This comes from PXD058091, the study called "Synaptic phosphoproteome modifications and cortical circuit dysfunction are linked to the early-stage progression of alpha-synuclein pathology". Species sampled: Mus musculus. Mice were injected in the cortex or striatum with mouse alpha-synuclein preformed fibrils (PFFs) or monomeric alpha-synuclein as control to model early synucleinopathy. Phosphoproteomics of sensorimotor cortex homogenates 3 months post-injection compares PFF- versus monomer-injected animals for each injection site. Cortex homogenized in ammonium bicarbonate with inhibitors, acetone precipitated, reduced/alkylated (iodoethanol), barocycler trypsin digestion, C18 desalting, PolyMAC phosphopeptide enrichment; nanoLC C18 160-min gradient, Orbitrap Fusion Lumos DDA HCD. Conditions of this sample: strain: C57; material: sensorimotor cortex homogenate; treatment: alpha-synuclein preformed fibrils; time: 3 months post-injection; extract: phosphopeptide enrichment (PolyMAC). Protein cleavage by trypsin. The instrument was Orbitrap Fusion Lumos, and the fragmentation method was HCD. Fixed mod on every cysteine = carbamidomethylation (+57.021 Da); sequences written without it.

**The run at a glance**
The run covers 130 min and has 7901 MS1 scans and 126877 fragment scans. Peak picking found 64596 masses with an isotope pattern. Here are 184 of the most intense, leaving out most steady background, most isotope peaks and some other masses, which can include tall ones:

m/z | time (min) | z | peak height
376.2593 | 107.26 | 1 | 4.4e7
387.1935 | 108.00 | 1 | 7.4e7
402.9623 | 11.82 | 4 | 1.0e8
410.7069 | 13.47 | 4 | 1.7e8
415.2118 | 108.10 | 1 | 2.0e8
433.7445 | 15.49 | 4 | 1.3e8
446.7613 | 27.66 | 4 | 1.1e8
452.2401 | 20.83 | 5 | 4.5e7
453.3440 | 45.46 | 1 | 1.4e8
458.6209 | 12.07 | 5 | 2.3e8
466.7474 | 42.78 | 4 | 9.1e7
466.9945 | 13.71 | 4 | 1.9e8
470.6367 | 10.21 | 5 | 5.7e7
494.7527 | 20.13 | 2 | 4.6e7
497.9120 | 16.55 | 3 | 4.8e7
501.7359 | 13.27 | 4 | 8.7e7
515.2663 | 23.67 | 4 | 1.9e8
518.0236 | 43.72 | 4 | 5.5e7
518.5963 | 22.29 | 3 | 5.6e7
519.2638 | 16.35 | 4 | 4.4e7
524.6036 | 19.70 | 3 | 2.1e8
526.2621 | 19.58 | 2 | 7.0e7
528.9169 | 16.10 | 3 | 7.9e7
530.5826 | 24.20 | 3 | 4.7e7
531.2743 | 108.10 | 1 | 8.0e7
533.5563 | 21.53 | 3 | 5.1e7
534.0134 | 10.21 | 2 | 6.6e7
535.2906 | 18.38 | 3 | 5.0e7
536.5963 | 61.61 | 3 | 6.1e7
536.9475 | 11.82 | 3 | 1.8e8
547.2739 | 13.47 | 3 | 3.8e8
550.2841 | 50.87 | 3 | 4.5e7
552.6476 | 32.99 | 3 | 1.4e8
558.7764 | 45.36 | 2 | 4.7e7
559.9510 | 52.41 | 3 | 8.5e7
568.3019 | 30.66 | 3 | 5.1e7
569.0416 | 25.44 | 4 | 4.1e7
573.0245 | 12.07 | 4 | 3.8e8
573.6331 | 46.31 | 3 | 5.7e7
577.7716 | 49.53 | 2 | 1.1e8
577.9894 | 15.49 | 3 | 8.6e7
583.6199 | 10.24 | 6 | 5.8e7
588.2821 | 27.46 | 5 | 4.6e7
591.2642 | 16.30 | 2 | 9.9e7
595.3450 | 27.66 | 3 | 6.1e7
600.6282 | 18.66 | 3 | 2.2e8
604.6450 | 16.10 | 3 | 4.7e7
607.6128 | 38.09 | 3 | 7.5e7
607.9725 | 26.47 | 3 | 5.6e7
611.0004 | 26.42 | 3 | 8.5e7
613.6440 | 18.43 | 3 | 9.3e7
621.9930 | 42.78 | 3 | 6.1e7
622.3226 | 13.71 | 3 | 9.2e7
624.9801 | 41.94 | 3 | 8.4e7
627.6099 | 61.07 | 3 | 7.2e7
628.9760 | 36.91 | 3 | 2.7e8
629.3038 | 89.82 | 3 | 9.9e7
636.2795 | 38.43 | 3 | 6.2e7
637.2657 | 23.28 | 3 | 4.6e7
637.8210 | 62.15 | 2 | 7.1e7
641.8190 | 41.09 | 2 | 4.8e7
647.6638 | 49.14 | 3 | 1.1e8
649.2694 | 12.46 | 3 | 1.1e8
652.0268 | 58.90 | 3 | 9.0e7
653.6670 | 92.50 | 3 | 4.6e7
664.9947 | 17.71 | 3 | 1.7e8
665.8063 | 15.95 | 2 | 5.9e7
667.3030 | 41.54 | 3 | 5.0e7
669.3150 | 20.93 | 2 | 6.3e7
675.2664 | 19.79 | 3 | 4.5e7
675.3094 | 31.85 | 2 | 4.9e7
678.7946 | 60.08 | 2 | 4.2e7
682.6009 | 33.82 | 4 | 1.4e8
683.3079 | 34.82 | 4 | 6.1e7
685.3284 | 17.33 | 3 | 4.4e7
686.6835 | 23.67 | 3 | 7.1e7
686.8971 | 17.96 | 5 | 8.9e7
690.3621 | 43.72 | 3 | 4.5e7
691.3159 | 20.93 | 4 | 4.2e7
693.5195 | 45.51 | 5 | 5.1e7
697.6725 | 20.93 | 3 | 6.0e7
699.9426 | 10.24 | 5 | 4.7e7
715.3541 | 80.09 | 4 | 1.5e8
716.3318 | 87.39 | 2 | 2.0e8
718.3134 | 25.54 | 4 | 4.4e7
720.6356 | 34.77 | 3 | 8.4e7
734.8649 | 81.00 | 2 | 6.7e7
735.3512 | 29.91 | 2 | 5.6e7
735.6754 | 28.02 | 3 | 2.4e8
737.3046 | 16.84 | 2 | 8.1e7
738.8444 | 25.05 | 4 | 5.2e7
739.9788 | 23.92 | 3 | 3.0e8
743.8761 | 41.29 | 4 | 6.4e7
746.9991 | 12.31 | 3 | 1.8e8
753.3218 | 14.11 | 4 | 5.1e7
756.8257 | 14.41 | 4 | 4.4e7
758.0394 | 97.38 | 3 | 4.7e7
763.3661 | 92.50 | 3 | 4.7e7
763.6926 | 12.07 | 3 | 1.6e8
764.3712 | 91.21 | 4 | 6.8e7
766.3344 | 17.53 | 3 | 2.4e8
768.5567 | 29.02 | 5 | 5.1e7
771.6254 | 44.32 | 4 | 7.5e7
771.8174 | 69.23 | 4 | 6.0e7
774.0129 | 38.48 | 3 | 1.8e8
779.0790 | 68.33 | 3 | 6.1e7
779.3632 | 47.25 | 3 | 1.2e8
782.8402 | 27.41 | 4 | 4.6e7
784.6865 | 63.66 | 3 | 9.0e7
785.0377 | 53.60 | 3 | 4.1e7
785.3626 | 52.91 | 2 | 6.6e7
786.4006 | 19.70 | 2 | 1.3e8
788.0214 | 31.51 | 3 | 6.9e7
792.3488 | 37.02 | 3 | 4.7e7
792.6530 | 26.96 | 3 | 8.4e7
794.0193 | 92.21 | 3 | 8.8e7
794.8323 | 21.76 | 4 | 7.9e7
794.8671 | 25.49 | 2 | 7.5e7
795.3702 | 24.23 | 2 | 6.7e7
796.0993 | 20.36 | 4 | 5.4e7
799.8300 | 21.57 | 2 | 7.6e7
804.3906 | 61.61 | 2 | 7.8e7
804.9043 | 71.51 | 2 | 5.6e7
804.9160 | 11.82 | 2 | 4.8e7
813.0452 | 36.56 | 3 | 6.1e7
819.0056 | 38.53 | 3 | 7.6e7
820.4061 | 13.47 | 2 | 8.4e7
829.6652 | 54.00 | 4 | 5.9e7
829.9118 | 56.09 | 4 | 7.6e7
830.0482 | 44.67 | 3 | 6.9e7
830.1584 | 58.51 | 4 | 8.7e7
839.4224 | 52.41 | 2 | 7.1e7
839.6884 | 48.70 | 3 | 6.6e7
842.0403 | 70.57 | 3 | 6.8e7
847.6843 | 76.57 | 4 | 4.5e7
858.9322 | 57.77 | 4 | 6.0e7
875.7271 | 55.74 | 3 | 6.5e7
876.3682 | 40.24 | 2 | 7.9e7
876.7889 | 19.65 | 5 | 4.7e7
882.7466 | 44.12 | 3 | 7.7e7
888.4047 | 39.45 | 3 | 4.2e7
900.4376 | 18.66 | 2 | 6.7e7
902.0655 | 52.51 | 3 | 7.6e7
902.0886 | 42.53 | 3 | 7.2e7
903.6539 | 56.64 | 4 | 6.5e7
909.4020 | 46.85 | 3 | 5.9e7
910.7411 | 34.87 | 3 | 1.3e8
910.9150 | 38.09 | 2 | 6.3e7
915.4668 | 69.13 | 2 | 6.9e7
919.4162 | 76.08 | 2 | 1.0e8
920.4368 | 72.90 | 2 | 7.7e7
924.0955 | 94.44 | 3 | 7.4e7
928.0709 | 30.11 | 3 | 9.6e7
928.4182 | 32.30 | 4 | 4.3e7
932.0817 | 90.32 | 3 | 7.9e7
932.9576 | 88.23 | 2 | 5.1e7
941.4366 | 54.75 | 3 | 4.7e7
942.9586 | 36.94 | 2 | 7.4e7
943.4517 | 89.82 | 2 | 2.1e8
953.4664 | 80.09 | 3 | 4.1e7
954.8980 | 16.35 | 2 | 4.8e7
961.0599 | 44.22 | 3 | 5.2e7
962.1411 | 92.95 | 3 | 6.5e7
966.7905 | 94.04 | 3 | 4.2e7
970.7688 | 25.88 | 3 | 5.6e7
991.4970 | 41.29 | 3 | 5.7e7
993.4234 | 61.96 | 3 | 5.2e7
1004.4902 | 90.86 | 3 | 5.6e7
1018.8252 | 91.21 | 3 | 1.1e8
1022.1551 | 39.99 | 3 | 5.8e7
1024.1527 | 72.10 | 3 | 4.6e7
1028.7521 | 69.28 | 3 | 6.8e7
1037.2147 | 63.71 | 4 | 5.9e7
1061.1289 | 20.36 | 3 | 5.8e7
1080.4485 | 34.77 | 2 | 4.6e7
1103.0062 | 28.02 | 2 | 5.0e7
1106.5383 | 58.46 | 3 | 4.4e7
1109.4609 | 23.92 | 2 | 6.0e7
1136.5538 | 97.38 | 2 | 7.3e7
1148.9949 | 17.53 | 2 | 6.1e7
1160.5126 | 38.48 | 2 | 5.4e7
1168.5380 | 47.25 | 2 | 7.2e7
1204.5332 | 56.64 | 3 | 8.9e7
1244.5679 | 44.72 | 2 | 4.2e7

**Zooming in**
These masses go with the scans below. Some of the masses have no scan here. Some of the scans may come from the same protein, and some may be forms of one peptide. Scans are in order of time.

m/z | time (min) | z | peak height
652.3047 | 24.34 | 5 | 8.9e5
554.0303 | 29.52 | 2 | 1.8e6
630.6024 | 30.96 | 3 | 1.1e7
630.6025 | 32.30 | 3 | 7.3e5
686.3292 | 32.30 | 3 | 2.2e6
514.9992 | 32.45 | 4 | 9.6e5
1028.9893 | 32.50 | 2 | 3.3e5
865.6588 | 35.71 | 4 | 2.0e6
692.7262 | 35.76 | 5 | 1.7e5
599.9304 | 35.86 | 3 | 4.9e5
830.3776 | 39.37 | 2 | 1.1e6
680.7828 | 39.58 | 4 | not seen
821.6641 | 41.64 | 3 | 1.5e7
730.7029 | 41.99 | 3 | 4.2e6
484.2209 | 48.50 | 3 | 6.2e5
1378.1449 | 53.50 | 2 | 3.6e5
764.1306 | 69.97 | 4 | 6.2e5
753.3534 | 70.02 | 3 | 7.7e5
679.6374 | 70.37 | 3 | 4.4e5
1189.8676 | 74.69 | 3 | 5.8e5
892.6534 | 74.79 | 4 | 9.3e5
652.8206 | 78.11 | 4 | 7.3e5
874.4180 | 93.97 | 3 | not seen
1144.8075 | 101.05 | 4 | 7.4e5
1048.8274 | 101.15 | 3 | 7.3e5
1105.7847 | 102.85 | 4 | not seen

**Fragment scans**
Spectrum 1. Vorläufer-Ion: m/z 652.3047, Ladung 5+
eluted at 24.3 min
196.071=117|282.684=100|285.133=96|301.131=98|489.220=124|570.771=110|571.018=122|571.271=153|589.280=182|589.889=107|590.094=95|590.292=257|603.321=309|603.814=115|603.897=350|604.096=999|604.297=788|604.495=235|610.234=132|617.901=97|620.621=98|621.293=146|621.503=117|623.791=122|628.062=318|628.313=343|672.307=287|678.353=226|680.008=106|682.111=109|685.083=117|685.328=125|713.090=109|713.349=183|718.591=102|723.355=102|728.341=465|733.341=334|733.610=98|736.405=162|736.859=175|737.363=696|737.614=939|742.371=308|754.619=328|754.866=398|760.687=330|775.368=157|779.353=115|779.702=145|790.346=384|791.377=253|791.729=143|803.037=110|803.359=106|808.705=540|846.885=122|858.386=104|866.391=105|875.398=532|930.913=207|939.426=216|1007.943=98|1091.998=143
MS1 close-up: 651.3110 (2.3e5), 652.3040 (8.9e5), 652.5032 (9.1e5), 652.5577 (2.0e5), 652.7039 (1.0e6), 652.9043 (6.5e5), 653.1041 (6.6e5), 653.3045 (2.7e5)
Interpreted peaks: 489.220 (y13+++), 590.094 (y29^5), 590.292 (y29^5 iso1), 610.234 (y5), 672.307 (y19+++), 728.341 (y21+++), 736.405 (b8-H3PO4), 754.866 (b15++), 760.687 (y22+++), 779.702 (b24+++), 790.346 (y15++), 808.705 (y24+++), 846.885 (y16++), 866.391 (y17-H2O++), 875.398 (y17++), 930.913 (y18-NH3++), 939.426 (y18++), 1007.943 (y19++), 1091.998 (y21++)
First choice: GSS[+79.9663]PIRGVSGPPAHQGLGGPGHRPSSHCGMDK
Match confidence: 0.65
Lower-ranked matches: GS[+79.9663]SPIRGVSGPPAHQGLGGPGHRPSSHCGMDK (prob. 0.15); GSSPIRGVS[+79.9663]GPPAHQGLGGPGHRPSSHCGMDK (prob. 0.05)
The fragments leave the site open.
From: Tsc22 domain family, member 4 (Tsc22d4, D3YZZ4)

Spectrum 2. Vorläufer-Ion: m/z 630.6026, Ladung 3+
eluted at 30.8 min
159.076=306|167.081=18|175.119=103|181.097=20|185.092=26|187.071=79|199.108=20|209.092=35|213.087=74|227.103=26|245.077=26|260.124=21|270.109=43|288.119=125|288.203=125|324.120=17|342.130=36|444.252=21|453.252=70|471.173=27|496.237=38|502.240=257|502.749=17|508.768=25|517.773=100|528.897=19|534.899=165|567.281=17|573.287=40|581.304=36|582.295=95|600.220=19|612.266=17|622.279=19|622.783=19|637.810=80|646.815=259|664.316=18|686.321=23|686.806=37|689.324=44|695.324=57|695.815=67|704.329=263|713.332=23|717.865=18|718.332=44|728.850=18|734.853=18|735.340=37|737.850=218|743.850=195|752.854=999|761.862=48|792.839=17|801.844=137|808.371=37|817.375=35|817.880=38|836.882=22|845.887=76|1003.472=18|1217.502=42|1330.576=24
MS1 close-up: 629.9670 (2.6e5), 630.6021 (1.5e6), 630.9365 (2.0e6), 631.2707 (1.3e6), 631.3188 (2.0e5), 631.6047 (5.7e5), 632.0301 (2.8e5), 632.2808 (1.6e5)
Interpreted peaks: 159.076 (b2), 175.119 (y1), 185.092 (internal PD-CO), 187.071 (internal GE), 199.108 (internal EP-CO), 209.092 (internal EP-H2O), 213.087 (internal PD), 227.103 (internal EP), 245.077 (internal DE), 260.124 (a3), 270.109 (b3-H2O), 288.119 (b3), 288.203 (y2), 324.120 (internal EPD-H2O), 342.130 (internal EPD), 453.252 (y8-H3PO4++), 471.173 (internal EPDE), 502.240 (y8++), 517.773 (y9-H3PO4++), 534.899 (y13+++), 582.295 (y10-H3PO4++), 600.220 (internal PDEEE), 622.279 (y10-H2O++), 622.783 (y10-H2O++ iso1), 646.815 (y11-H3PO4++), 704.329 (y12-H3PO4++), 752.854 (y13-H3PO4++), 792.839 (y13-H2O++), 801.844 (y13++), 817.375 (y14-H3PO4++), 817.880 (y14-H3PO4++ iso1), 845.887 (y15-H3PO4++), 1003.472 (y8)
First choice: TGEPDEEEGTFRSS[+79.9663]IR
Match confidence: 0.60
Lower-ranked matches: TGEPDEEEGTFRS[+79.9663]SIR (prob. 0.30); TGEPDEEEGT[+79.9663]FRSSIR (prob. 0.10)
The fragments leave the site open.
From: Phospholemman (Fxyd1, Q9Z239)

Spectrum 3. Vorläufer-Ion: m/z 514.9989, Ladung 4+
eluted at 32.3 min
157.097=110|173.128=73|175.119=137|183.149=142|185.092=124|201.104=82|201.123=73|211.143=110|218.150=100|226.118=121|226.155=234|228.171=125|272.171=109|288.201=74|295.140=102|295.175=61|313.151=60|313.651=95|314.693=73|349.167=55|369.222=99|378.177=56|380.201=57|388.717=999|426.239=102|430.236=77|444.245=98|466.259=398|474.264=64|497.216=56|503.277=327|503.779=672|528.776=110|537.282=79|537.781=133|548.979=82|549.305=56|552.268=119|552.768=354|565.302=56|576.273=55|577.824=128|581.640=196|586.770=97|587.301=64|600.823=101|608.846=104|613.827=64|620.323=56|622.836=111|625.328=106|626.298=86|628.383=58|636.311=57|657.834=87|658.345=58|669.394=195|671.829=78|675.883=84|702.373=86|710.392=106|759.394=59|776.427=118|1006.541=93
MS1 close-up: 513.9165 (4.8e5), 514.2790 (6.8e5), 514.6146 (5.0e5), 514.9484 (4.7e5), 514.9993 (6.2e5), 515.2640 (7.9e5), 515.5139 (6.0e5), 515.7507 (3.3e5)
Interpreted peaks: 173.128 (a2), 175.119 (y1), 201.123 (b2), 295.140 (internal PQS-H2O), 313.151 (internal PQS), 380.201 (y6-NH3++), 388.717 (y6++), 430.236 (y7-H3PO4++), 537.781 (y9-H3PO4++), 565.302 (y4-NH3), 586.770 (y9++), 622.836 (y11-H3PO4++), 626.298 (b6-H2O), 636.311 (y10++), 658.345 (y12-H3PO4++), 671.829 (y11++), 759.394 (y6-NH3), 776.427 (y6)
First choice: LSMPQSAAVNTT[+79.9663]PPHNRR
Match confidence: 0.85
Lower-ranked matches: LSMPQSAAVNT[+79.9663]TPPHNRR (prob. 0.05)
The fragments leave the site open.
From: Ral GTPase-activating protein subunit beta (Ralgapb, Q8BQZ4)

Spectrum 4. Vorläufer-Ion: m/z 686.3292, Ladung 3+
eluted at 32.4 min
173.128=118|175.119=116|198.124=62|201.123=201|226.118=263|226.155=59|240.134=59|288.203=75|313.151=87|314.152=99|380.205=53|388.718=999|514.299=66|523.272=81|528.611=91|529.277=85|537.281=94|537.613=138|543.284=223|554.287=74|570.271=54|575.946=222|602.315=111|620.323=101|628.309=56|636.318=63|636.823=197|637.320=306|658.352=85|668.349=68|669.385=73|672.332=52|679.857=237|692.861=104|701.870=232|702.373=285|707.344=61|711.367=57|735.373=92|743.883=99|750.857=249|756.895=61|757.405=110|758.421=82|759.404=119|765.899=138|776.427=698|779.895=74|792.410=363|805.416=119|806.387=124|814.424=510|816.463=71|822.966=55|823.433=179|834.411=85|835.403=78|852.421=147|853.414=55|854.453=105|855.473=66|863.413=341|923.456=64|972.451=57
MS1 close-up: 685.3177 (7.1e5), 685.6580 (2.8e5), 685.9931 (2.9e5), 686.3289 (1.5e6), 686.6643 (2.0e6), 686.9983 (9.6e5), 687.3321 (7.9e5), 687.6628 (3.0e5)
Same neutral mass as scan 3, in a different charge state and at about the same time. Recurring here: scan 3's b2, y1, y6 and y6++.
Interpreted peaks: 173.128 (a2), 175.119 (y1), 198.124 (internal PQ-CO), 201.123 (b2), 226.118 (internal PQ), 313.151 (internal PQS), 314.152 (b3-H2O), 380.205 (y6-NH3++), 388.718 (y6++), 575.946 (y15+++), 602.315 (internal PPHNR), 658.352 (y12-H3PO4++), 701.870 (y13-H3PO4++), 702.373 (y13-H3PO4++ iso1), 707.344 (y12++), 750.857 (y13++), 759.404 (y6-NH3), 765.899 (y14-H3PO4++), 776.427 (y6), 814.424 (y15-H3PO4++), 863.413 (y15++), 923.456 (y17-H3PO4++), 972.451 (y17++)
First choice: LSMPQSAAVNTT[+79.9663]PPHNRR
Match confidence: 0.75
Lower-ranked matches: LSMPQSAAVNT[+79.9663]TPPHNRR (prob. 0.15)
The fragments leave the site open.
From: Ral GTPase-activating protein subunit beta (Ralgapb, Q8BQZ4)

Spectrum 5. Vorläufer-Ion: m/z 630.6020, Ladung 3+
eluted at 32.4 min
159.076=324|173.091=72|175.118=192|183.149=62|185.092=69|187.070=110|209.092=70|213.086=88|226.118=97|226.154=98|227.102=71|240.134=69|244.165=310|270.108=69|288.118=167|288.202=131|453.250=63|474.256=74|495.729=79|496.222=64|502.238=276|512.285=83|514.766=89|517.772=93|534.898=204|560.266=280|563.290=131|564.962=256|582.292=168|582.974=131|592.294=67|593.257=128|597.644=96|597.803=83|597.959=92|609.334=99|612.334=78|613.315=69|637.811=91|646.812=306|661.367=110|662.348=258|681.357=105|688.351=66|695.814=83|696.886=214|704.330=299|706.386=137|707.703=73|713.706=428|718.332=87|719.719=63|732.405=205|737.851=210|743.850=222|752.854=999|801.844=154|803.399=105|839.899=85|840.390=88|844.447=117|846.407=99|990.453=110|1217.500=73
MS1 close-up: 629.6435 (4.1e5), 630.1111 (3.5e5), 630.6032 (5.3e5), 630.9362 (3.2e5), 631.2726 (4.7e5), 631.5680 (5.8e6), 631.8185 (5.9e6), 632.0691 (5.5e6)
Interpreted peaks: 159.076 (b2), 175.118 (y1), 270.108 (b3-H2O), 288.118 (b3), 288.202 (y2), 453.250 (y8-H3PO4++), 502.238 (y8++), 517.772 (y9-H3PO4++), 534.898 (y13+++), 582.292 (y10-H3PO4++), 646.812 (y11-H3PO4++), 704.330 (y12-H3PO4++), 752.854 (y13-H3PO4++), 801.844 (y13++)
First choice: TGEPDEEEGTFRSS[+79.9663]IR
Match confidence: 0.50
Lower-ranked matches: TGEPDEEEGTFRS[+79.9663]SIR (prob. 0.25); TGEPDEEEGT[+79.9663]FRSSIR (prob. 0.20)
The fragments leave the site open.
From: Phospholemman (Fxyd1, Q9Z239)

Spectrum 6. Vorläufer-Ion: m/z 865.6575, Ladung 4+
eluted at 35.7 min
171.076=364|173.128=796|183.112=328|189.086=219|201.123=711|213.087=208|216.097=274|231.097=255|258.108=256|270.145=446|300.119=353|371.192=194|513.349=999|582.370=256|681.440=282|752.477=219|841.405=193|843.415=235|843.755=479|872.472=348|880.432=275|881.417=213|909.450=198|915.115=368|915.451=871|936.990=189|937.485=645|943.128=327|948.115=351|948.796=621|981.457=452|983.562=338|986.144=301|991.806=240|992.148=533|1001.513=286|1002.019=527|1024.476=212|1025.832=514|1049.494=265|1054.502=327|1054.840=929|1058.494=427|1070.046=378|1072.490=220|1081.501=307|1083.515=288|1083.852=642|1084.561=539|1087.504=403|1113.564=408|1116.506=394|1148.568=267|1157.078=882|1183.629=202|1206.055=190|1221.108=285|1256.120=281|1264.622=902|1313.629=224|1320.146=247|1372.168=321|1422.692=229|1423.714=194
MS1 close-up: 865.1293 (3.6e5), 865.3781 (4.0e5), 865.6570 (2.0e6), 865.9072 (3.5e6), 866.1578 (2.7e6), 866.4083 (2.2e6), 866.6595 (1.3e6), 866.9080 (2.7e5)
Interpreted peaks: 171.076 (internal ST-H2O), 173.128 (a2), 183.112 (b2-H2O), 189.086 (internal ST), 201.123 (b2), 213.087 (internal TE-H2O), 216.097 (internal SQ), 231.097 (internal TE), 258.108 (internal QE), 270.145 (b3-H2O), 371.192 (b4-H2O), 513.349 (y4), 582.370 (y5-H3PO4), 681.440 (y6-H3PO4), 752.477 (y7-H3PO4), 872.472 (y16-H3PO4++), 936.990 (y17-H3PO4++), 937.485 (y8), 981.457 (y26+++), 983.562 (y10-H3PO4), 1001.513 (y18-H3PO4++), 1002.019 (y18-H3PO4++ iso1), 1024.476 (y27+++), 1070.046 (y19-H3PO4++), 1113.564 (y20-H3PO4++), 1157.078 (y21-H3PO4++), 1206.055 (y21++), 1221.108 (y22-H3PO4++), 1264.622 (y12-NH3), 1313.629 (y23++), 1372.168 (y25-H3PO4++), 1422.692 (y26-H3PO4++)
First choice: LSSTETSQSQSSHEEFRQEVTGSSAVS[+79.9663]PIRK
Match confidence: 0.99
From: Connector enhancer of kinase suppressor of ras 2 (Cnksr2, Q80YA9)

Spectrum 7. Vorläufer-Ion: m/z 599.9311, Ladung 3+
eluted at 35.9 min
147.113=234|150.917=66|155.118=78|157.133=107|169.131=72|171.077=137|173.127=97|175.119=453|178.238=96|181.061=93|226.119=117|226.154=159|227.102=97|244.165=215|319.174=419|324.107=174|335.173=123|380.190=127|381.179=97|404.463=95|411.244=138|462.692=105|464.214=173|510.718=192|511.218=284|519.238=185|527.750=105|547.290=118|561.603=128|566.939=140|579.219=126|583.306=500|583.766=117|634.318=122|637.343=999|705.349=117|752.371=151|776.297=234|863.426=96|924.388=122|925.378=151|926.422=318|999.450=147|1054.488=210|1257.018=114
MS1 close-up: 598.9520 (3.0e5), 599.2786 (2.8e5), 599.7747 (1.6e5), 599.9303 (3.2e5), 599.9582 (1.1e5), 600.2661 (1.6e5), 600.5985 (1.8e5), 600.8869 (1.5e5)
Interpreted peaks: 175.119 (y1), 319.174 (y5++), 411.244 (y3), 464.214 (internal TFQS), 519.238 (y9-NH3++), 527.750 (y9++), 579.219 (b5-H2O), 637.343 (y5), 752.371 (y6), 926.422 (y8), 1054.488 (y9)
First choice: QSS[+79.9663]LTFQSSDPEHVR
Match confidence: 0.45
Lower-ranked matches: QS[+79.9663]SLTFQSSDPEHVR (prob. 0.35); QSSLT[+79.9663]FQSSDPEHVR (prob. 0.10)
The fragments leave the site open.
From: Cordon-bleu protein-like 1 (Cobll1, Q3UMF0)

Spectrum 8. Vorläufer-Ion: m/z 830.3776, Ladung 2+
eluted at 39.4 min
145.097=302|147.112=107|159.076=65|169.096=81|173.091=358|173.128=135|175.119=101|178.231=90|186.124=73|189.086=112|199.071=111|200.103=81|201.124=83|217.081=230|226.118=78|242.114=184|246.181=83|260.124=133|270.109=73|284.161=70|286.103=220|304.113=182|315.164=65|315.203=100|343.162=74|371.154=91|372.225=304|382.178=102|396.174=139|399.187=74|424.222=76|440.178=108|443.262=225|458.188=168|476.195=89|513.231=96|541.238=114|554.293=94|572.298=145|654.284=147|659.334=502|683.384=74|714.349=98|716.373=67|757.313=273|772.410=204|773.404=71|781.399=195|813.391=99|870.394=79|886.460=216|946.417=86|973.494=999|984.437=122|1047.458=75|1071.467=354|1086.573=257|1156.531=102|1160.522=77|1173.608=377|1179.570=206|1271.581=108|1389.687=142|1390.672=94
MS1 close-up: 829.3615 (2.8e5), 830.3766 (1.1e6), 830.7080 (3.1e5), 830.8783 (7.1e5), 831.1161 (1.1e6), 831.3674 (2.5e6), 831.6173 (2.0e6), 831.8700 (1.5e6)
Interpreted peaks: 145.097 (a2), 147.112 (y1), 159.076 (internal AS), 173.091 (b2), 173.128 (internal SI-CO), 189.086 (internal SE-CO), 199.071 (internal SE-H2O), 201.124 (internal SI), 217.081 (internal SE), 242.114 (b3-H2O), 246.181 (y2), 260.124 (b3), 286.103 (internal SES-H2O), 304.113 (internal SES), 315.164 (internal ISN), 315.203 (y3-H3PO4), 371.154 (b4-H2O), 372.225 (y4-H3PO4), 443.262 (y5-H3PO4), 458.188 (b5-H2O), 476.195 (b5), 541.238 (y5), 572.298 (y6-H3PO4), 659.334 (y7-H3PO4), 757.313 (y7), 772.410 (y8-H3PO4), 870.394 (y8), 886.460 (y9-H3PO4), 973.494 (y10-H3PO4), 984.437 (y9), 1071.467 (y10), 1086.573 (y11-H3PO4), 1173.608 (y12-H3PO4), 1271.581 (y12), 1389.687 (y14-H3PO4)
First choice: TASESISNLSEAGS[+79.9663]VK
Match confidence: 0.99
From: CAP-Gly domain-containing linker protein 1 (Clip1, Q922J3)

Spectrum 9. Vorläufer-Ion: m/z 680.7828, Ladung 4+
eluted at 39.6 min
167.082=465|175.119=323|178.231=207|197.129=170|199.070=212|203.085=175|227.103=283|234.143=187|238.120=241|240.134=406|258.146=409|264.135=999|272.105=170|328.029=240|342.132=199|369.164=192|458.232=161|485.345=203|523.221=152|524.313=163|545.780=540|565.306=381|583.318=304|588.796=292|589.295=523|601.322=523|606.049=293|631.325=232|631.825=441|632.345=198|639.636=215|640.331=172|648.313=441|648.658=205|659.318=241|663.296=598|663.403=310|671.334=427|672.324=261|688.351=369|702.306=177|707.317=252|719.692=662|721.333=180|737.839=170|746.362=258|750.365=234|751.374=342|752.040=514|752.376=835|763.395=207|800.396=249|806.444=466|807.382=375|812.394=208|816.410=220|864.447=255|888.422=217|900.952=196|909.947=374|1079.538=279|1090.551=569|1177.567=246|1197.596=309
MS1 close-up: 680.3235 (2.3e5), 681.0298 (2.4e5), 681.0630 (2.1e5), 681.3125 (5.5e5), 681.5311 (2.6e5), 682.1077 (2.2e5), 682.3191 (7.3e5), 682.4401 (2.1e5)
Interpreted peaks: 240.134 (b2-H2O), 258.146 (b2), 545.780 (y9++), 589.295 (y10++), 721.333 (y12++), 751.374 (y6), 807.382 (y14++), 864.447 (y7), 1090.551 (y9), 1177.567 (y10)
First choice: EKTY[+79.9663]SECEDGTYSPEISWHHGK
Match confidence: 0.45
Lower-ranked matches: EKTYS[+79.9663]ECEDGTYSPEISWHHGK (prob. 0.35); EKT[+79.9663]YSECEDGTYSPEISWHHGK (prob. 0.05)
The fragments leave the site open.
From: Phosphatidylserine synthase 1 (Ptdss1, Q99LH2)

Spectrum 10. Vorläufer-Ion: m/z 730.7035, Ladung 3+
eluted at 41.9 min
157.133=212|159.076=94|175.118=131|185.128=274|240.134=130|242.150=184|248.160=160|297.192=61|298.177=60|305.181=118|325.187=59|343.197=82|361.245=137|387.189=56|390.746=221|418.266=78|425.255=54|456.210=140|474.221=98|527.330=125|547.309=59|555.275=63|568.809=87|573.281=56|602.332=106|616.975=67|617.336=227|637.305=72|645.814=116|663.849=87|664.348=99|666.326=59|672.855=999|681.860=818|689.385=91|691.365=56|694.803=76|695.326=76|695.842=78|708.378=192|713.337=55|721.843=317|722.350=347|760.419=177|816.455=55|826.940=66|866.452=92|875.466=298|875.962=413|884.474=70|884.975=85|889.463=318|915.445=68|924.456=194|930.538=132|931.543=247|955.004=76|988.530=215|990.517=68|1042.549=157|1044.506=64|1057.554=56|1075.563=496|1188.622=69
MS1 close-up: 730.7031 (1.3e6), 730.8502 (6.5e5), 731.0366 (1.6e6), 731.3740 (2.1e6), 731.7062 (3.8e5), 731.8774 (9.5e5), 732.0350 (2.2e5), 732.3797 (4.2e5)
Interpreted peaks: 157.133 (a2), 185.128 (b2), 242.150 (b3), 248.160 (y2), 325.187 (b4-H2O), 343.197 (b4), 361.245 (y3), 816.455 (y7), 826.940 (y16-H3PO4++), 875.466 (y17-H3PO4++), 875.962 (y17-H3PO4++ iso1), 924.456 (y17++), 1042.549 (y9)
First choice: IAGTPGTGGRLS[+79.9663]PENNQVLTK
Match confidence: 0.80
Lower-ranked matches: IAGTPGT[+79.9663]GGRLSPENNQVLTK (prob. 0.05)
The fragments leave the site open.
From: Transcription initiation factor TFIID subunit 12 (Taf12, Q8VE65)

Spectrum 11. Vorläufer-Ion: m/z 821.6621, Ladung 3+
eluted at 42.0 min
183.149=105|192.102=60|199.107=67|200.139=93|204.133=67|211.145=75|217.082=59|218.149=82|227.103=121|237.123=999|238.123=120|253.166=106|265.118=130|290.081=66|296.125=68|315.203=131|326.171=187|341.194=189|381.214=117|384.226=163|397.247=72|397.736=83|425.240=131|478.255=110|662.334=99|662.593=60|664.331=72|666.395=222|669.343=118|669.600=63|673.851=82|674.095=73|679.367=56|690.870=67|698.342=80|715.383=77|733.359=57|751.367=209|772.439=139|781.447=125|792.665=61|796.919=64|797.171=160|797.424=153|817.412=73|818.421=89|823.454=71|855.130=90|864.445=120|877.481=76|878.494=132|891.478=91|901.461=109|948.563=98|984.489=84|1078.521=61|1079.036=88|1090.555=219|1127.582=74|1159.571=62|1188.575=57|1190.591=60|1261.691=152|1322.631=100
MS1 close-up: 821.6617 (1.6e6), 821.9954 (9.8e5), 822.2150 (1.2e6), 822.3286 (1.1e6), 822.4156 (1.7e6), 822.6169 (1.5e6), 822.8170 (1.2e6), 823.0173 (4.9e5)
Interpreted peaks: 204.133 (y2), 237.123 (a2), 265.118 (b2), 341.194 (y3), 478.255 (y4), 664.331 (y5), 733.359 (y6-H2O), 751.367 (y6), 864.445 (y7), 1090.555 (y9), 1159.571 (y10-H3PO4), 1322.631 (y11-H3PO4)
First choice: TYSECEDGTYS[+79.9663]PEISWHHGK
Match confidence: 0.95
From: Phosphatidylserine synthase 1 (Ptdss1, Q99LH2)

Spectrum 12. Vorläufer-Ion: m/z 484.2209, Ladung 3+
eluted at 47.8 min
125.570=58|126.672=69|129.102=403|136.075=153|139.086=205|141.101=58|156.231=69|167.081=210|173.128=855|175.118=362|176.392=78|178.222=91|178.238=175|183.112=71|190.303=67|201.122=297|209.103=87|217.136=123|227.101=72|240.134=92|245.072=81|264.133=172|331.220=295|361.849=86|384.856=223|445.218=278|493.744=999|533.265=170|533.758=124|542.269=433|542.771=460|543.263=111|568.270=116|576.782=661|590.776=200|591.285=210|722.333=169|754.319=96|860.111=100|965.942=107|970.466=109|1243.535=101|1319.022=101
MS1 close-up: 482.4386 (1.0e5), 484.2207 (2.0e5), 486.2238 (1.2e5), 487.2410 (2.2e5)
Interpreted peaks: 173.128 (a2), 175.118 (y1), 183.112 (b2-H2O), 201.122 (b2), 331.220 (y2), 361.849 (y8+++), 445.218 (y6++), 493.744 (y7++), 533.265 (y8-H2O++), 533.758 (y8-NH3++), 542.269 (y8++), 542.771 (y8++ iso1), 576.782 (y9-H3PO4++)
First choice: SLS[+79.9663]PPWEQDRR
Match confidence: 0.99
From: Melanoma inhibitory activity protein 2 (Mia2, Q91ZV0)

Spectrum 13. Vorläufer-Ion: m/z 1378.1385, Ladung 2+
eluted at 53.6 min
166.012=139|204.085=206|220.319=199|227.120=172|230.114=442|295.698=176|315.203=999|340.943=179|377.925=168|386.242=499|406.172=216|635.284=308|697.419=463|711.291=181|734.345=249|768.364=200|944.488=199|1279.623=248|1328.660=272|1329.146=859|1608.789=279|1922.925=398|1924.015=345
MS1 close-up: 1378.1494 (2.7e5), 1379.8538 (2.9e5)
Interpreted peaks: 230.114 (b2), 315.203 (y3), 386.242 (y4), 406.172 (internal QYN), 635.284 (b5), 697.419 (y7), 734.345 (b6), 1328.660 (parent-H3PO4++), 1922.925 (y18-H3PO4)
First choice: TQYNQVPSEDFERAPQS[+79.9663]PTLAPAK at M+1
Match confidence: 0.75
Lower-ranked matches: TQYNQVPS[+79.9663]EDFERAPQSPTLAPAK at M+1 (prob. 0.10)
The fragments leave the site open.
From: Coxsackievirus and adenovirus receptor homolog (Cxadr, P97792)

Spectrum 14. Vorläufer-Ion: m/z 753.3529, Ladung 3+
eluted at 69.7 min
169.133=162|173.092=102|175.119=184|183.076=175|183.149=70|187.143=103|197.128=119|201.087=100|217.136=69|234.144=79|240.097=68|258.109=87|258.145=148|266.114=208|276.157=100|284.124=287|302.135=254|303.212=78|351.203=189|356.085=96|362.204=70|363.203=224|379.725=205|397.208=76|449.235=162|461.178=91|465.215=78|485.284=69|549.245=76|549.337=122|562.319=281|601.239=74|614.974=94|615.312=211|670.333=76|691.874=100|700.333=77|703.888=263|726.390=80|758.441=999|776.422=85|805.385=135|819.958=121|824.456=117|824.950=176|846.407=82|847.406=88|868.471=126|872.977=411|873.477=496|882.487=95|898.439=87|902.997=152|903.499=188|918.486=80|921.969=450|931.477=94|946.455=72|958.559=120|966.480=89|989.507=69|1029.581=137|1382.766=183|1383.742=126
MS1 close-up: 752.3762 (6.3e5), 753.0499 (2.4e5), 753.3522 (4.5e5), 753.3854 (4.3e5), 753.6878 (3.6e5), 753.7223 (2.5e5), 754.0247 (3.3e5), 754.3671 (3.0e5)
Interpreted peaks: 173.092 (y4-NH3++), 258.109 (b3-H3PO4), 258.145 (internal VAS), 356.085 (b3), 362.204 (y4), 379.725 (y8++), 449.235 (y5), 562.319 (y6), 758.441 (y8), 819.958 (y16++), 902.997 (y18-H3PO4++), 903.499 (y18-H3PO4++ iso1), 958.559 (y10), 1029.581 (y11)
First choice: SST[+79.9663]PS[+79.9663]PERQVASIPVLSGGTK
Match confidence: 0.35
Lower-ranked matches: S[+79.9663]STPS[+79.9663]PERQVASIPVLSGGTK (prob. 0.35); SS[+79.9663]TPS[+79.9663]PERQVASIPVLSGGTK (prob. 0.20)
The fragments leave the site open.
From: Intermembrane lipid transfer protein VPS13C (Vps13c, Q8BX70)

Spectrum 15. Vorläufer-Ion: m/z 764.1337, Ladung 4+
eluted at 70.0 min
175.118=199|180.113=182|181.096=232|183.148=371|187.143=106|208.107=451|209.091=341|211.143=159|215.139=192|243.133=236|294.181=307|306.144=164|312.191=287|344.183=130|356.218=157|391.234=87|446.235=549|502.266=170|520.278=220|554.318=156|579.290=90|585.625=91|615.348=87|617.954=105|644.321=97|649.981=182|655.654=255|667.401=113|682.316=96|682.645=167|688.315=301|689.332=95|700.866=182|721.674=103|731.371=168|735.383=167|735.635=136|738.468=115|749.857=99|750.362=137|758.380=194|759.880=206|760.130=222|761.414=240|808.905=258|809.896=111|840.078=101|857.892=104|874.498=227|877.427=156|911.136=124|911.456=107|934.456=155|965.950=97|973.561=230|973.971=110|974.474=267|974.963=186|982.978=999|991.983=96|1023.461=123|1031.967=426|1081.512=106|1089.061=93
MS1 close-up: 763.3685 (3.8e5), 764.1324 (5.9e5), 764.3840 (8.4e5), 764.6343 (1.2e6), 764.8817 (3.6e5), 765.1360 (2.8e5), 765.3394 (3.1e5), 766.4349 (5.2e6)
Interpreted peaks: 175.118 (y1), 183.148 (internal PL-CO), 187.143 (internal LT-CO), 208.107 (b2-H2O), 209.091 (b2-NH3), 211.143 (internal PL), 215.139 (internal LT), 243.133 (internal LE), 294.181 (internal PLT-H2O), 306.144 (b3-NH3), 312.191 (internal PLT), 344.183 (internal TLE), 356.218 (internal LEL), 446.235 (y4), 520.278 (b5-NH3), 554.318 (internal PLTLE), 617.954 (y16+++), 667.401 (internal PLTLEL), 688.315 (y18+++), 700.866 (y13-H3PO4++), 749.857 (y13++), 750.362 (y13++ iso1), 758.380 (y14-H3PO4++), 759.880 (parent-NH3++++), 760.130 (parent-NH3++++ iso1), 761.414 (b7-H2O), 808.905 (y15-H3PO4++), 857.892 (y15++), 874.498 (b8-H2O), 877.427 (y16-H3PO4++), 911.136 (y24+++), 934.456 (y17-H3PO4++), 973.561 (b9-H2O), 982.978 (y18-H3PO4++), 1023.461 (y18-NH3++), 1031.967 (y18++), 1081.512 (y19++), 1089.061 (y20-H3PO4++)
First choice: QPPLTLELVPNHTDSLNSSQRLS[+79.9663]PSSR
Match confidence: 0.50
Lower-ranked matches: QPPLTLELVPNHTDS[+79.9663]LNSSQRLSPSSR (prob. 0.20); QPPLTLELVPNHTDSLNS[+79.9663]SQRLSPSSR (prob. 0.10); QPPLTLELVPNHTDSLNSS[+79.9663]QRLSPSSR (prob. 0.05)
The fragments leave the site open.
From: Ral GTPase-activating protein subunit beta (Ralgapb, Q8BQZ4)

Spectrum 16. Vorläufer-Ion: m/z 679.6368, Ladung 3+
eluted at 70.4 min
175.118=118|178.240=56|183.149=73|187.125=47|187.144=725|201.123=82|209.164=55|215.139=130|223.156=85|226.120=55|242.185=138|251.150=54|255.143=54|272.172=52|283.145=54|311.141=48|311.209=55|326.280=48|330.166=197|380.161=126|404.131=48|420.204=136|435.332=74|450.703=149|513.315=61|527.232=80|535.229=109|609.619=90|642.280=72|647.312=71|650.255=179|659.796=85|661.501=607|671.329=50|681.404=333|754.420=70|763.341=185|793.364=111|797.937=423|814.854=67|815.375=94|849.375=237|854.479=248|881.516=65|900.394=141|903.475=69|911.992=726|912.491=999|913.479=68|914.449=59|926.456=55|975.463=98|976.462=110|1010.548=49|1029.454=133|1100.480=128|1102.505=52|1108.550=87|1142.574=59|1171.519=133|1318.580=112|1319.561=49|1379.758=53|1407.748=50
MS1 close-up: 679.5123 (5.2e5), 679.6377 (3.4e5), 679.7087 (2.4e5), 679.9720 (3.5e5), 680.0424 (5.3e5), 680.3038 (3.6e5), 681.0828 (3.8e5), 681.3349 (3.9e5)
Interpreted peaks: 175.118 (y1), 242.185 (b2), 311.209 (b3-H3PO4), 420.204 (y3), 450.703 (y7++), 535.229 (y4), 650.255 (y5), 659.796 (y11++), 763.341 (y6), 814.854 (y13++), 900.394 (y7), 1029.454 (y8), 1100.480 (y9), 1171.519 (y10), 1318.580 (y11)
First choice: IKS[+79.9663]FYFAAEHLDDMNR
Match confidence: 0.98
From: Connector enhancer of kinase suppressor of ras 2 (Cnksr2, Q80YA9)

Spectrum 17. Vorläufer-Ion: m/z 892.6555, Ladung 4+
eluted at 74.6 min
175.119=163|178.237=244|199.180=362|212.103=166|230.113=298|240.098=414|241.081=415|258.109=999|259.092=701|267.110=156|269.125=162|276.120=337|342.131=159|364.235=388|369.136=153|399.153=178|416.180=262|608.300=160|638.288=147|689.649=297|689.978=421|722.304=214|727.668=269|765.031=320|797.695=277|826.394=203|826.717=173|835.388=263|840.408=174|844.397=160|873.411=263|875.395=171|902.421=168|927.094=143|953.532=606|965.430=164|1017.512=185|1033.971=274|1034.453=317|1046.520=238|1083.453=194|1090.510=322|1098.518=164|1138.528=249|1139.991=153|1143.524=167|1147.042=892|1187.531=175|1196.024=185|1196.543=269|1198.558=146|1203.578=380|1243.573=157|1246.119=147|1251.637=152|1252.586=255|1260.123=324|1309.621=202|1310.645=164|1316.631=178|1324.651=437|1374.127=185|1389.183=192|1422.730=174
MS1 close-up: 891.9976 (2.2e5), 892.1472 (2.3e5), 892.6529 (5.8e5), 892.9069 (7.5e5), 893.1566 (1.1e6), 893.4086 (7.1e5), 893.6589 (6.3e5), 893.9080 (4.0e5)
Interpreted peaks: 199.180 (a2), 212.103 (internal TQ-H2O), 230.113 (internal TQ), 258.109 (y2-H2O), 259.092 (y2-NH3), 267.110 (internal HE), 276.120 (y2), 364.235 (b3), 416.180 (y4-H2O), 608.300 (b5), 797.695 (b20+++), 835.388 (b21+++), 1017.512 (b17-H3PO4++), 1138.528 (b19++), 1147.042 (b20-H3PO4++), 1187.531 (b20-NH3++), 1196.024 (b20++), 1203.578 (b21-H3PO4++), 1243.573 (b21-H2O++), 1252.586 (b21++), 1260.123 (b22-H3PO4++), 1324.651 (b23-H3PO4++), 1422.730 (b12)
First choice: LIHEDGIIRPYDRQES[+79.9663]EGSDLLEQEMGTQE
Match confidence: 0.80
Lower-ranked matches: LIHEDGIIRPYDRQESEGS[+79.9663]DLLEQEMGTQE (prob. 0.10)
The fragments leave the site open.
From: a variant or close relative of Intermembrane lipid transfer protein VPS13C (Vps13c, Q8BX70)

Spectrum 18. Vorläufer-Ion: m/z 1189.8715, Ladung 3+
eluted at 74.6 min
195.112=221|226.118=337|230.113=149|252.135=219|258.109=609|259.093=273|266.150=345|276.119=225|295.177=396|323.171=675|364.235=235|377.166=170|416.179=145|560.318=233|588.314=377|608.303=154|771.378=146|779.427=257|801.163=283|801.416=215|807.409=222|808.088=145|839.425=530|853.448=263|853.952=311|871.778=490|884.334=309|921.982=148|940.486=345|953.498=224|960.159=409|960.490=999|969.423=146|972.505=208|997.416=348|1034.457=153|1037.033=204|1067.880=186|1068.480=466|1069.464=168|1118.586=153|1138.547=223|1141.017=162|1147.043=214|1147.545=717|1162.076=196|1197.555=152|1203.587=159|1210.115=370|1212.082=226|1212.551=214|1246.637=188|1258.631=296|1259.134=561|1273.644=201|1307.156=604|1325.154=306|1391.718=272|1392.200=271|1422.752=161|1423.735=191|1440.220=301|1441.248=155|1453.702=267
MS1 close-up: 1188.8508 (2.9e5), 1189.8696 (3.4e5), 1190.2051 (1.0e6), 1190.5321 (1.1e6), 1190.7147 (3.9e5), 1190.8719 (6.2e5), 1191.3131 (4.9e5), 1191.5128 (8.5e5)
Interpreted peaks: 258.109 (y2-H2O), 259.093 (y2-NH3), 276.119 (y2), 364.235 (b3), 377.166 (y3), 416.179 (y4-H2O), 608.303 (b5), 853.952 (b14++), 1147.043 (b20-H3PO4++), 1203.587 (b21-H3PO4++)
First choice: LIHEDGIIRPYDRQESEGS[+79.9663]DLLEQEMGTQE
Match confidence: 0.50
Lower-ranked matches: LIHEDGIIRPYDRQES[+79.9663]EGSDLLEQEMGTQE (prob. 0.40)
The fragments leave the site open.
From: a variant or close relative of Intermembrane lipid transfer protein VPS13C (Vps13c, Q8BX70)

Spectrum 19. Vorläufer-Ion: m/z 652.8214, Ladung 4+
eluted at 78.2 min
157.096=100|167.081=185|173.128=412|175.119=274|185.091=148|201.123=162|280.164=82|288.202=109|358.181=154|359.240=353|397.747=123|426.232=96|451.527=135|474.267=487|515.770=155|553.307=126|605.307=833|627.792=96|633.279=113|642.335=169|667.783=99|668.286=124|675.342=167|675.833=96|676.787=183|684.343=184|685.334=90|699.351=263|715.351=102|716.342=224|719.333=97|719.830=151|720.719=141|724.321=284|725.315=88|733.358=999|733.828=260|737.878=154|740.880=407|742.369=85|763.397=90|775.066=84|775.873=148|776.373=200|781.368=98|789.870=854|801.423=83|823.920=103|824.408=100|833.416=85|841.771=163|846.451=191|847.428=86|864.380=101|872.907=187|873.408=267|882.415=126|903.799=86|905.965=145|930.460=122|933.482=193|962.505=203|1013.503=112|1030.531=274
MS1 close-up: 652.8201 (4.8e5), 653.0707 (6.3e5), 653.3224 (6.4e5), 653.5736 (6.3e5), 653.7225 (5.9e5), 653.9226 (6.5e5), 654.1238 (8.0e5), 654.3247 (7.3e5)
Interpreted peaks: 157.096 (internal PS-CO), 167.081 (internal PS-H2O), 173.128 (internal SL-CO), 175.119 (y1), 185.091 (internal PS), 201.123 (internal SL), 288.202 (y2), 358.181 (y6-H2O++), 359.240 (y3), 426.232 (internal PSLQ), 451.527 (b12+++), 474.267 (y4), 515.770 (y9++), 605.307 (y5), 627.792 (b12-H3PO4++), 667.783 (b12-H2O++), 668.286 (b12-H2O++ iso1), 676.787 (b12++), 684.343 (b13-H3PO4++), 699.351 (b7-H3PO4), 715.351 (y6-H2O), 716.342 (y6-NH3), 724.321 (b13-H2O++), 733.358 (y6), 740.880 (b14-H3PO4++), 789.870 (b14++), 846.451 (y7), 872.907 (b16-H2O++), 873.408 (b16-NH3++), 933.482 (y8), 1013.503 (y9-NH3), 1030.531 (y9)
First choice: KGDKSNS[+79.9663]PAHYSLLPSLQMDALR
Match confidence: 0.75
Lower-ranked matches: KGDKS[+79.9663]NSPAHYSLLPSLQMDALR (prob. 0.20)
The fragments leave the site open.
From: Connector enhancer of kinase suppressor of ras 2 (Cnksr2, Q80YA9)

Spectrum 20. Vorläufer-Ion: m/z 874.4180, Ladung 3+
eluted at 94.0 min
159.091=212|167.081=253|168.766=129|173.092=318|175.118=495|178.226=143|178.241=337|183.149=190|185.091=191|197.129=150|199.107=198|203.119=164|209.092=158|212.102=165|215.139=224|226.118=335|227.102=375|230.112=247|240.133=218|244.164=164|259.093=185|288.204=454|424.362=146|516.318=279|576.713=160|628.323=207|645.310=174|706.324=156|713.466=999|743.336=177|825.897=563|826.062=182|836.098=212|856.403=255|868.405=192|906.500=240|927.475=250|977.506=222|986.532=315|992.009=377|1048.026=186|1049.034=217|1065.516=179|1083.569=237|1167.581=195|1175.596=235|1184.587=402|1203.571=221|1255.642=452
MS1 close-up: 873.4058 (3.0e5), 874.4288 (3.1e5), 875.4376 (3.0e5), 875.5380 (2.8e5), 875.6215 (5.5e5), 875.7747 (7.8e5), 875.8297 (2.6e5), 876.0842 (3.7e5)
Interpreted peaks: 173.092 (b2), 175.118 (y1), 288.204 (y2), 516.318 (y4), 628.323 (y10++), 868.405 (parent-H2O+++), 906.500 (y7), 927.475 (y15++), 992.009 (y16++), 1167.581 (y19++), 1184.587 (y9), 1255.642 (y10)
First choice: TAN[+0.9840]AS[+79.9663]LEEIIDKAYDKFDVEIR
Match confidence: 0.55
Lower-ranked matches: TANAS[+79.9663]LEEIIDKAYDKFDVEIR at M+1 (prob. 0.35)
The 1 Da shift has two readings: isotope or deamidation.
From: Intermembrane lipid transfer protein VPS13C (Vps13c, Q8BX70)

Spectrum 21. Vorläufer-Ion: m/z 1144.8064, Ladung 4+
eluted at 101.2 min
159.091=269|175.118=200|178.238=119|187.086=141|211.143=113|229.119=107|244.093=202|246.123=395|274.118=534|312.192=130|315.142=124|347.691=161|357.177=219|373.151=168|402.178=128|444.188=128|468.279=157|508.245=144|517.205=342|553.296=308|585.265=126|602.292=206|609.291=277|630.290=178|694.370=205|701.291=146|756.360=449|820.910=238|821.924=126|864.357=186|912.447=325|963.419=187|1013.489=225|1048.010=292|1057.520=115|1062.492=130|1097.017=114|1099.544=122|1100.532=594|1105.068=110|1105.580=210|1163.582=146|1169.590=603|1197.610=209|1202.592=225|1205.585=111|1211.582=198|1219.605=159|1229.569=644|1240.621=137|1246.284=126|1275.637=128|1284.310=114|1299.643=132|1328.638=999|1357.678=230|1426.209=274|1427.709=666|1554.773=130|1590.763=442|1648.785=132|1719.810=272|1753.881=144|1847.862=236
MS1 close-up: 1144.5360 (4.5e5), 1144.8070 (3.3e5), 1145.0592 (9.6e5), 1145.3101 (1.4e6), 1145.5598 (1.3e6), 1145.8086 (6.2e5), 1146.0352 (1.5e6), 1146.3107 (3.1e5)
Interpreted peaks: 159.091 (imm(W)), 175.118 (y1), 246.123 (a2), 274.118 (b2), 312.192 (internal TPL), 347.691 (y5++), 357.177 (internal QDL), 402.178 (b3), 468.279 (y3), 517.205 (b4), 553.296 (y10-H3PO4++), 602.292 (y10++), 630.290 (b5), 694.370 (y5), 820.910 (y15-H3PO4++), 1048.010 (y19-H3PO4++), 1097.017 (y19++), 1105.580 (y10-H3PO4), 1169.590 (y31+++), 1275.637 (y23-H3PO4++), 1753.881 (y31++)
First choice: SWQDLIETPLTSSGLHYLQTLPLEDSVFSDSAAIS[+79.9663]PEHRR
Match confidence: 0.60
Lower-ranked matches: SWQDLIETPLTSSGLHYLQTLPLEDSVFSDS[+79.9663]AAISPEHRR (prob. 0.30)
The fragments leave the site open.
From: Connector enhancer of kinase suppressor of ras 2 (Cnksr2, Q80YA9)

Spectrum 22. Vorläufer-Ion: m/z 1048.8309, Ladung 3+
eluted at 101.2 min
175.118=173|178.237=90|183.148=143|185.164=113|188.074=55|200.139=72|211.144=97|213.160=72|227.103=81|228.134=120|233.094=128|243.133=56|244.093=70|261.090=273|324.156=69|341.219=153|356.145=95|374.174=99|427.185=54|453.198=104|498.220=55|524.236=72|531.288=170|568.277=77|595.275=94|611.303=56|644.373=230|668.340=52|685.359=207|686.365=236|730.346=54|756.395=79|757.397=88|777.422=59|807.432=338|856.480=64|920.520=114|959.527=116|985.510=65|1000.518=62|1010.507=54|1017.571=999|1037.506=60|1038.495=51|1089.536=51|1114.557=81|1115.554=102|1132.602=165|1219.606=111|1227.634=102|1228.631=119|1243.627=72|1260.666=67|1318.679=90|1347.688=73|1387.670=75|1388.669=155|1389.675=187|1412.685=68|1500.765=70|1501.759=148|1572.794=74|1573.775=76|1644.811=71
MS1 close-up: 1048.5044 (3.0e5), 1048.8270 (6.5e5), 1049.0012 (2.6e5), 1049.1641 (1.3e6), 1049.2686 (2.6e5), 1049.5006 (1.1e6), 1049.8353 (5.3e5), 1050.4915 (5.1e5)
Interpreted peaks: 175.118 (y1), 183.148 (internal PL-CO), 185.164 (internal VL-CO), 200.139 (internal NI-CO), 211.144 (internal PL), 213.160 (internal VL), 228.134 (internal NI), 233.094 (a2), 243.133 (internal EL), 244.093 (internal EN), 261.090 (b2), 341.219 (internal NIL), 374.174 (b3), 531.288 (y4), 644.373 (y5), 730.346 (b6), 807.432 (y6), 920.520 (y7), 1017.571 (y8), 1037.506 (b9), 1132.602 (y9), 1219.606 (b11-H3PO4), 1243.627 (y10-NH3), 1260.666 (y10), 1318.679 (b12-H3PO4), 1347.688 (y11)
First choice: MELENILGHLS[+79.9663]VLS[+79.9663]TSQDPLYINIER
Match confidence: 0.80
Lower-ranked matches: MELENILGHLS[+79.9663]VLST[+79.9663]SQDPLYINIER (prob. 0.10)
The fragments leave the site open.
From: Tyrosine-protein kinase receptor TYRO3 (Tyro3, P55144)

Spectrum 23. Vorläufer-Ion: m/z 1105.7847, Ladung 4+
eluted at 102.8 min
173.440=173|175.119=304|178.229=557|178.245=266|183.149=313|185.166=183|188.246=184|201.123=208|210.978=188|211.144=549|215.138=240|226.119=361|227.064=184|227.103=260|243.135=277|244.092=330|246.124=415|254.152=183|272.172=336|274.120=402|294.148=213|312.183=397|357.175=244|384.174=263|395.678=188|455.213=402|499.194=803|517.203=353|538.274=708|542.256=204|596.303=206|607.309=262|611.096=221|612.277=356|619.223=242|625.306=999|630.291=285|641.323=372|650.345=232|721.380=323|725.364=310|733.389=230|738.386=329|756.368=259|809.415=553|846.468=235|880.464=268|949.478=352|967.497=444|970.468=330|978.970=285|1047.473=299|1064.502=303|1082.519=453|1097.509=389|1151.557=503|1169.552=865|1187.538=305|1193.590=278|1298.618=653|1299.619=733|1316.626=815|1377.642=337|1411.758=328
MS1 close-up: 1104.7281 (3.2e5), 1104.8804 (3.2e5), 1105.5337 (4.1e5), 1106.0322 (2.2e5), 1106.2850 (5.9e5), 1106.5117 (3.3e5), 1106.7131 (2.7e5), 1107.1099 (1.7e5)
Interpreted peaks: 175.119 (y1), 183.149 (internal PL-CO), 201.123 (internal IS), 211.144 (internal PL), 215.138 (internal LT), 227.103 (internal PE), 243.135 (internal IE), 244.092 (internal QD), 246.124 (a2), 274.120 (b2), 312.183 (y2), 357.175 (internal QDL), 384.174 (b3-H2O), 455.213 (internal PLED), 499.194 (b4-H2O), 517.203 (b4), 538.274 (y4), 612.277 (b5-H2O), 625.306 (y5), 630.291 (b5), 725.364 (b6-H2O), 738.386 (y6), 809.415 (y7), 880.464 (y8), 949.478 (y9-H2O), 967.497 (y9), 970.468 (y18-NH3++), 978.970 (y18++), 1064.502 (y10-H2O), 1082.519 (y10), 1151.557 (y11-H2O), 1169.552 (y11), 1298.618 (y12-H2O), 1299.619 (y12-NH3), 1316.626 (y12)
First choice: SWQDLIET[+79.9663]PLTSSGLHYLQTLPLEDSVFSDSAAISPEHR
Match confidence: 0.55
Lower-ranked matches: SWQDLIETPLTS[+79.9663]SGLHYLQTLPLEDSVFSDSAAISPEHR (prob. 0.10); SWQDLIETPLTSS[+79.9663]GLHYLQTLPLEDSVFSDSAAISPEHR (prob. 0.10); SWQDLIETPLT[+79.9663]SSGLHYLQTLPLEDSVFSDSAAISPEHR (prob. 0.05)
The fragments leave the site open.
From: Connector enhancer of kinase suppressor of ras 2 (Cnksr2, Q80YA9), if the peptide is right

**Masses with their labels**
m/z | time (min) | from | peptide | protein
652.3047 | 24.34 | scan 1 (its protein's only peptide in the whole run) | GSS[+79.9663]PIRGVSGPPAHQGLGGPGHRPSSHCGMDK (site uncertain) | Tsc22d4 (rests on one peptide)
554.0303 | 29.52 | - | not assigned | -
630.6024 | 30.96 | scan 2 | TGEPDEEEGTFRSS[+79.9663]IR (site uncertain) | Fxyd1
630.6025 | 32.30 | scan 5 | TGEPDEEEGTFRSS[+79.9663]IR (site uncertain) | Fxyd1
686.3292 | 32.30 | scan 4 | LSMPQSAAVNTT[+79.9663]PPHNRR (site uncertain) | Ralgapb
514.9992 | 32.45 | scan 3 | LSMPQSAAVNTT[+79.9663]PPHNRR (site uncertain) | Ralgapb
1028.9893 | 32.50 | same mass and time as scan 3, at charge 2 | LSMPQSAAVNTT[+79.9663]PPHNRR (site uncertain) | Ralgapb
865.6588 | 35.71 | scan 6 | LSSTETSQSQSSHEEFRQEVTGSSAVS[+79.9663]PIRK | Cnksr2
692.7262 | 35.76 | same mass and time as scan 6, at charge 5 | LSSTETSQSQSSHEEFRQEVTGSSAVS[+79.9663]PIRK | Cnksr2
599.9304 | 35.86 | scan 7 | QSS[+79.9663]LTFQSSDPEHVR (site uncertain) | Cobll1
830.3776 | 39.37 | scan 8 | TASESISNLSEAGS[+79.9663]VK | Clip1
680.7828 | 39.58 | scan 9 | EKTY[+79.9663]SECEDGTYSPEISWHHGK (site uncertain) | Ptdss1
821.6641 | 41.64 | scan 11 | TYSECEDGTYS[+79.9663]PEISWHHGK | Ptdss1
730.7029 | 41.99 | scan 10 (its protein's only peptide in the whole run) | IAGTPGTGGRLS[+79.9663]PENNQVLTK (site uncertain) | Taf12 (rests on one peptide)
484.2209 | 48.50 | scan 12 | SLS[+79.9663]PPWEQDRR | Mia2
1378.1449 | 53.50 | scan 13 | TQYNQVPSEDFERAPQS[+79.9663]PTLAPAK at M+1 (site uncertain) | Cxadr
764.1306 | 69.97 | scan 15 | QPPLTLELVPNHTDSLNSSQRLS[+79.9663]PSSR (site uncertain) | Ralgapb
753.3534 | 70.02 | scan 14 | SST[+79.9663]PS[+79.9663]PERQVASIPVLSGGTK (site uncertain) | Vps13c
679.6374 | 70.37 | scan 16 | IKS[+79.9663]FYFAAEHLDDMNR | Cnksr2
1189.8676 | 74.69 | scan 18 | LIHEDGIIRPYDRQESEGS[+79.9663]DLLEQEMGTQE (site uncertain) | a variant or close relative of Vps13c
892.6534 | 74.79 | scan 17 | LIHEDGIIRPYDRQES[+79.9663]EGSDLLEQEMGTQE (site uncertain) | a variant or close relative of Vps13c
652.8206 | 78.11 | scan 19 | KGDKSNS[+79.9663]PAHYSLLPSLQMDALR (site uncertain) | Cnksr2
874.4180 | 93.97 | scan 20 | TAN[+0.9840]AS[+79.9663]LEEIIDKAYDKFDVEIR (uncertain) | Vps13c
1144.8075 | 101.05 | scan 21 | SWQDLIETPLTSSGLHYLQTLPLEDSVFSDSAAIS[+79.9663]PEHRR (site uncertain) | Cnksr2
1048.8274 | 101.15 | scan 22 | MELENILGHLS[+79.9663]VLS[+79.9663]TSQDPLYINIER (site uncertain) | Tyro3
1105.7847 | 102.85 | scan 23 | SWQDLIET[+79.9663]PLTSSGLHYLQTLPLEDSVFSDSAAISPEHR (uncertain) | Cnksr2, if the peptide is right

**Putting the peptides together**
- Scans 3, 4 and 15: 2 peptides of Ral GTPase-activating protein subunit beta (Ralgapb, Q8BQZ4). These scans cover residues 368-385 and 1288-1314 of its 1484 residues.
- Scans 6, 16, 19 and 21: 4 peptides of Connector enhancer of kinase suppressor of ras 2 (Cnksr2, Q80YA9). These scans cover residues 499-521, 644-659, 730-760 and 767-806 of its 1032 residues. Scan 23 may belong here too.
- Scans 9 and 11: 2 peptides of Phosphatidylserine synthase 1 (Ptdss1, Q99LH2). These scans cover residues 413-434 of its 473 residues.
- Scans 14, 17, 18 and 20: 3 peptides of Intermembrane lipid transfer protein VPS13C (Vps13c, Q8BX70) or of its close relatives.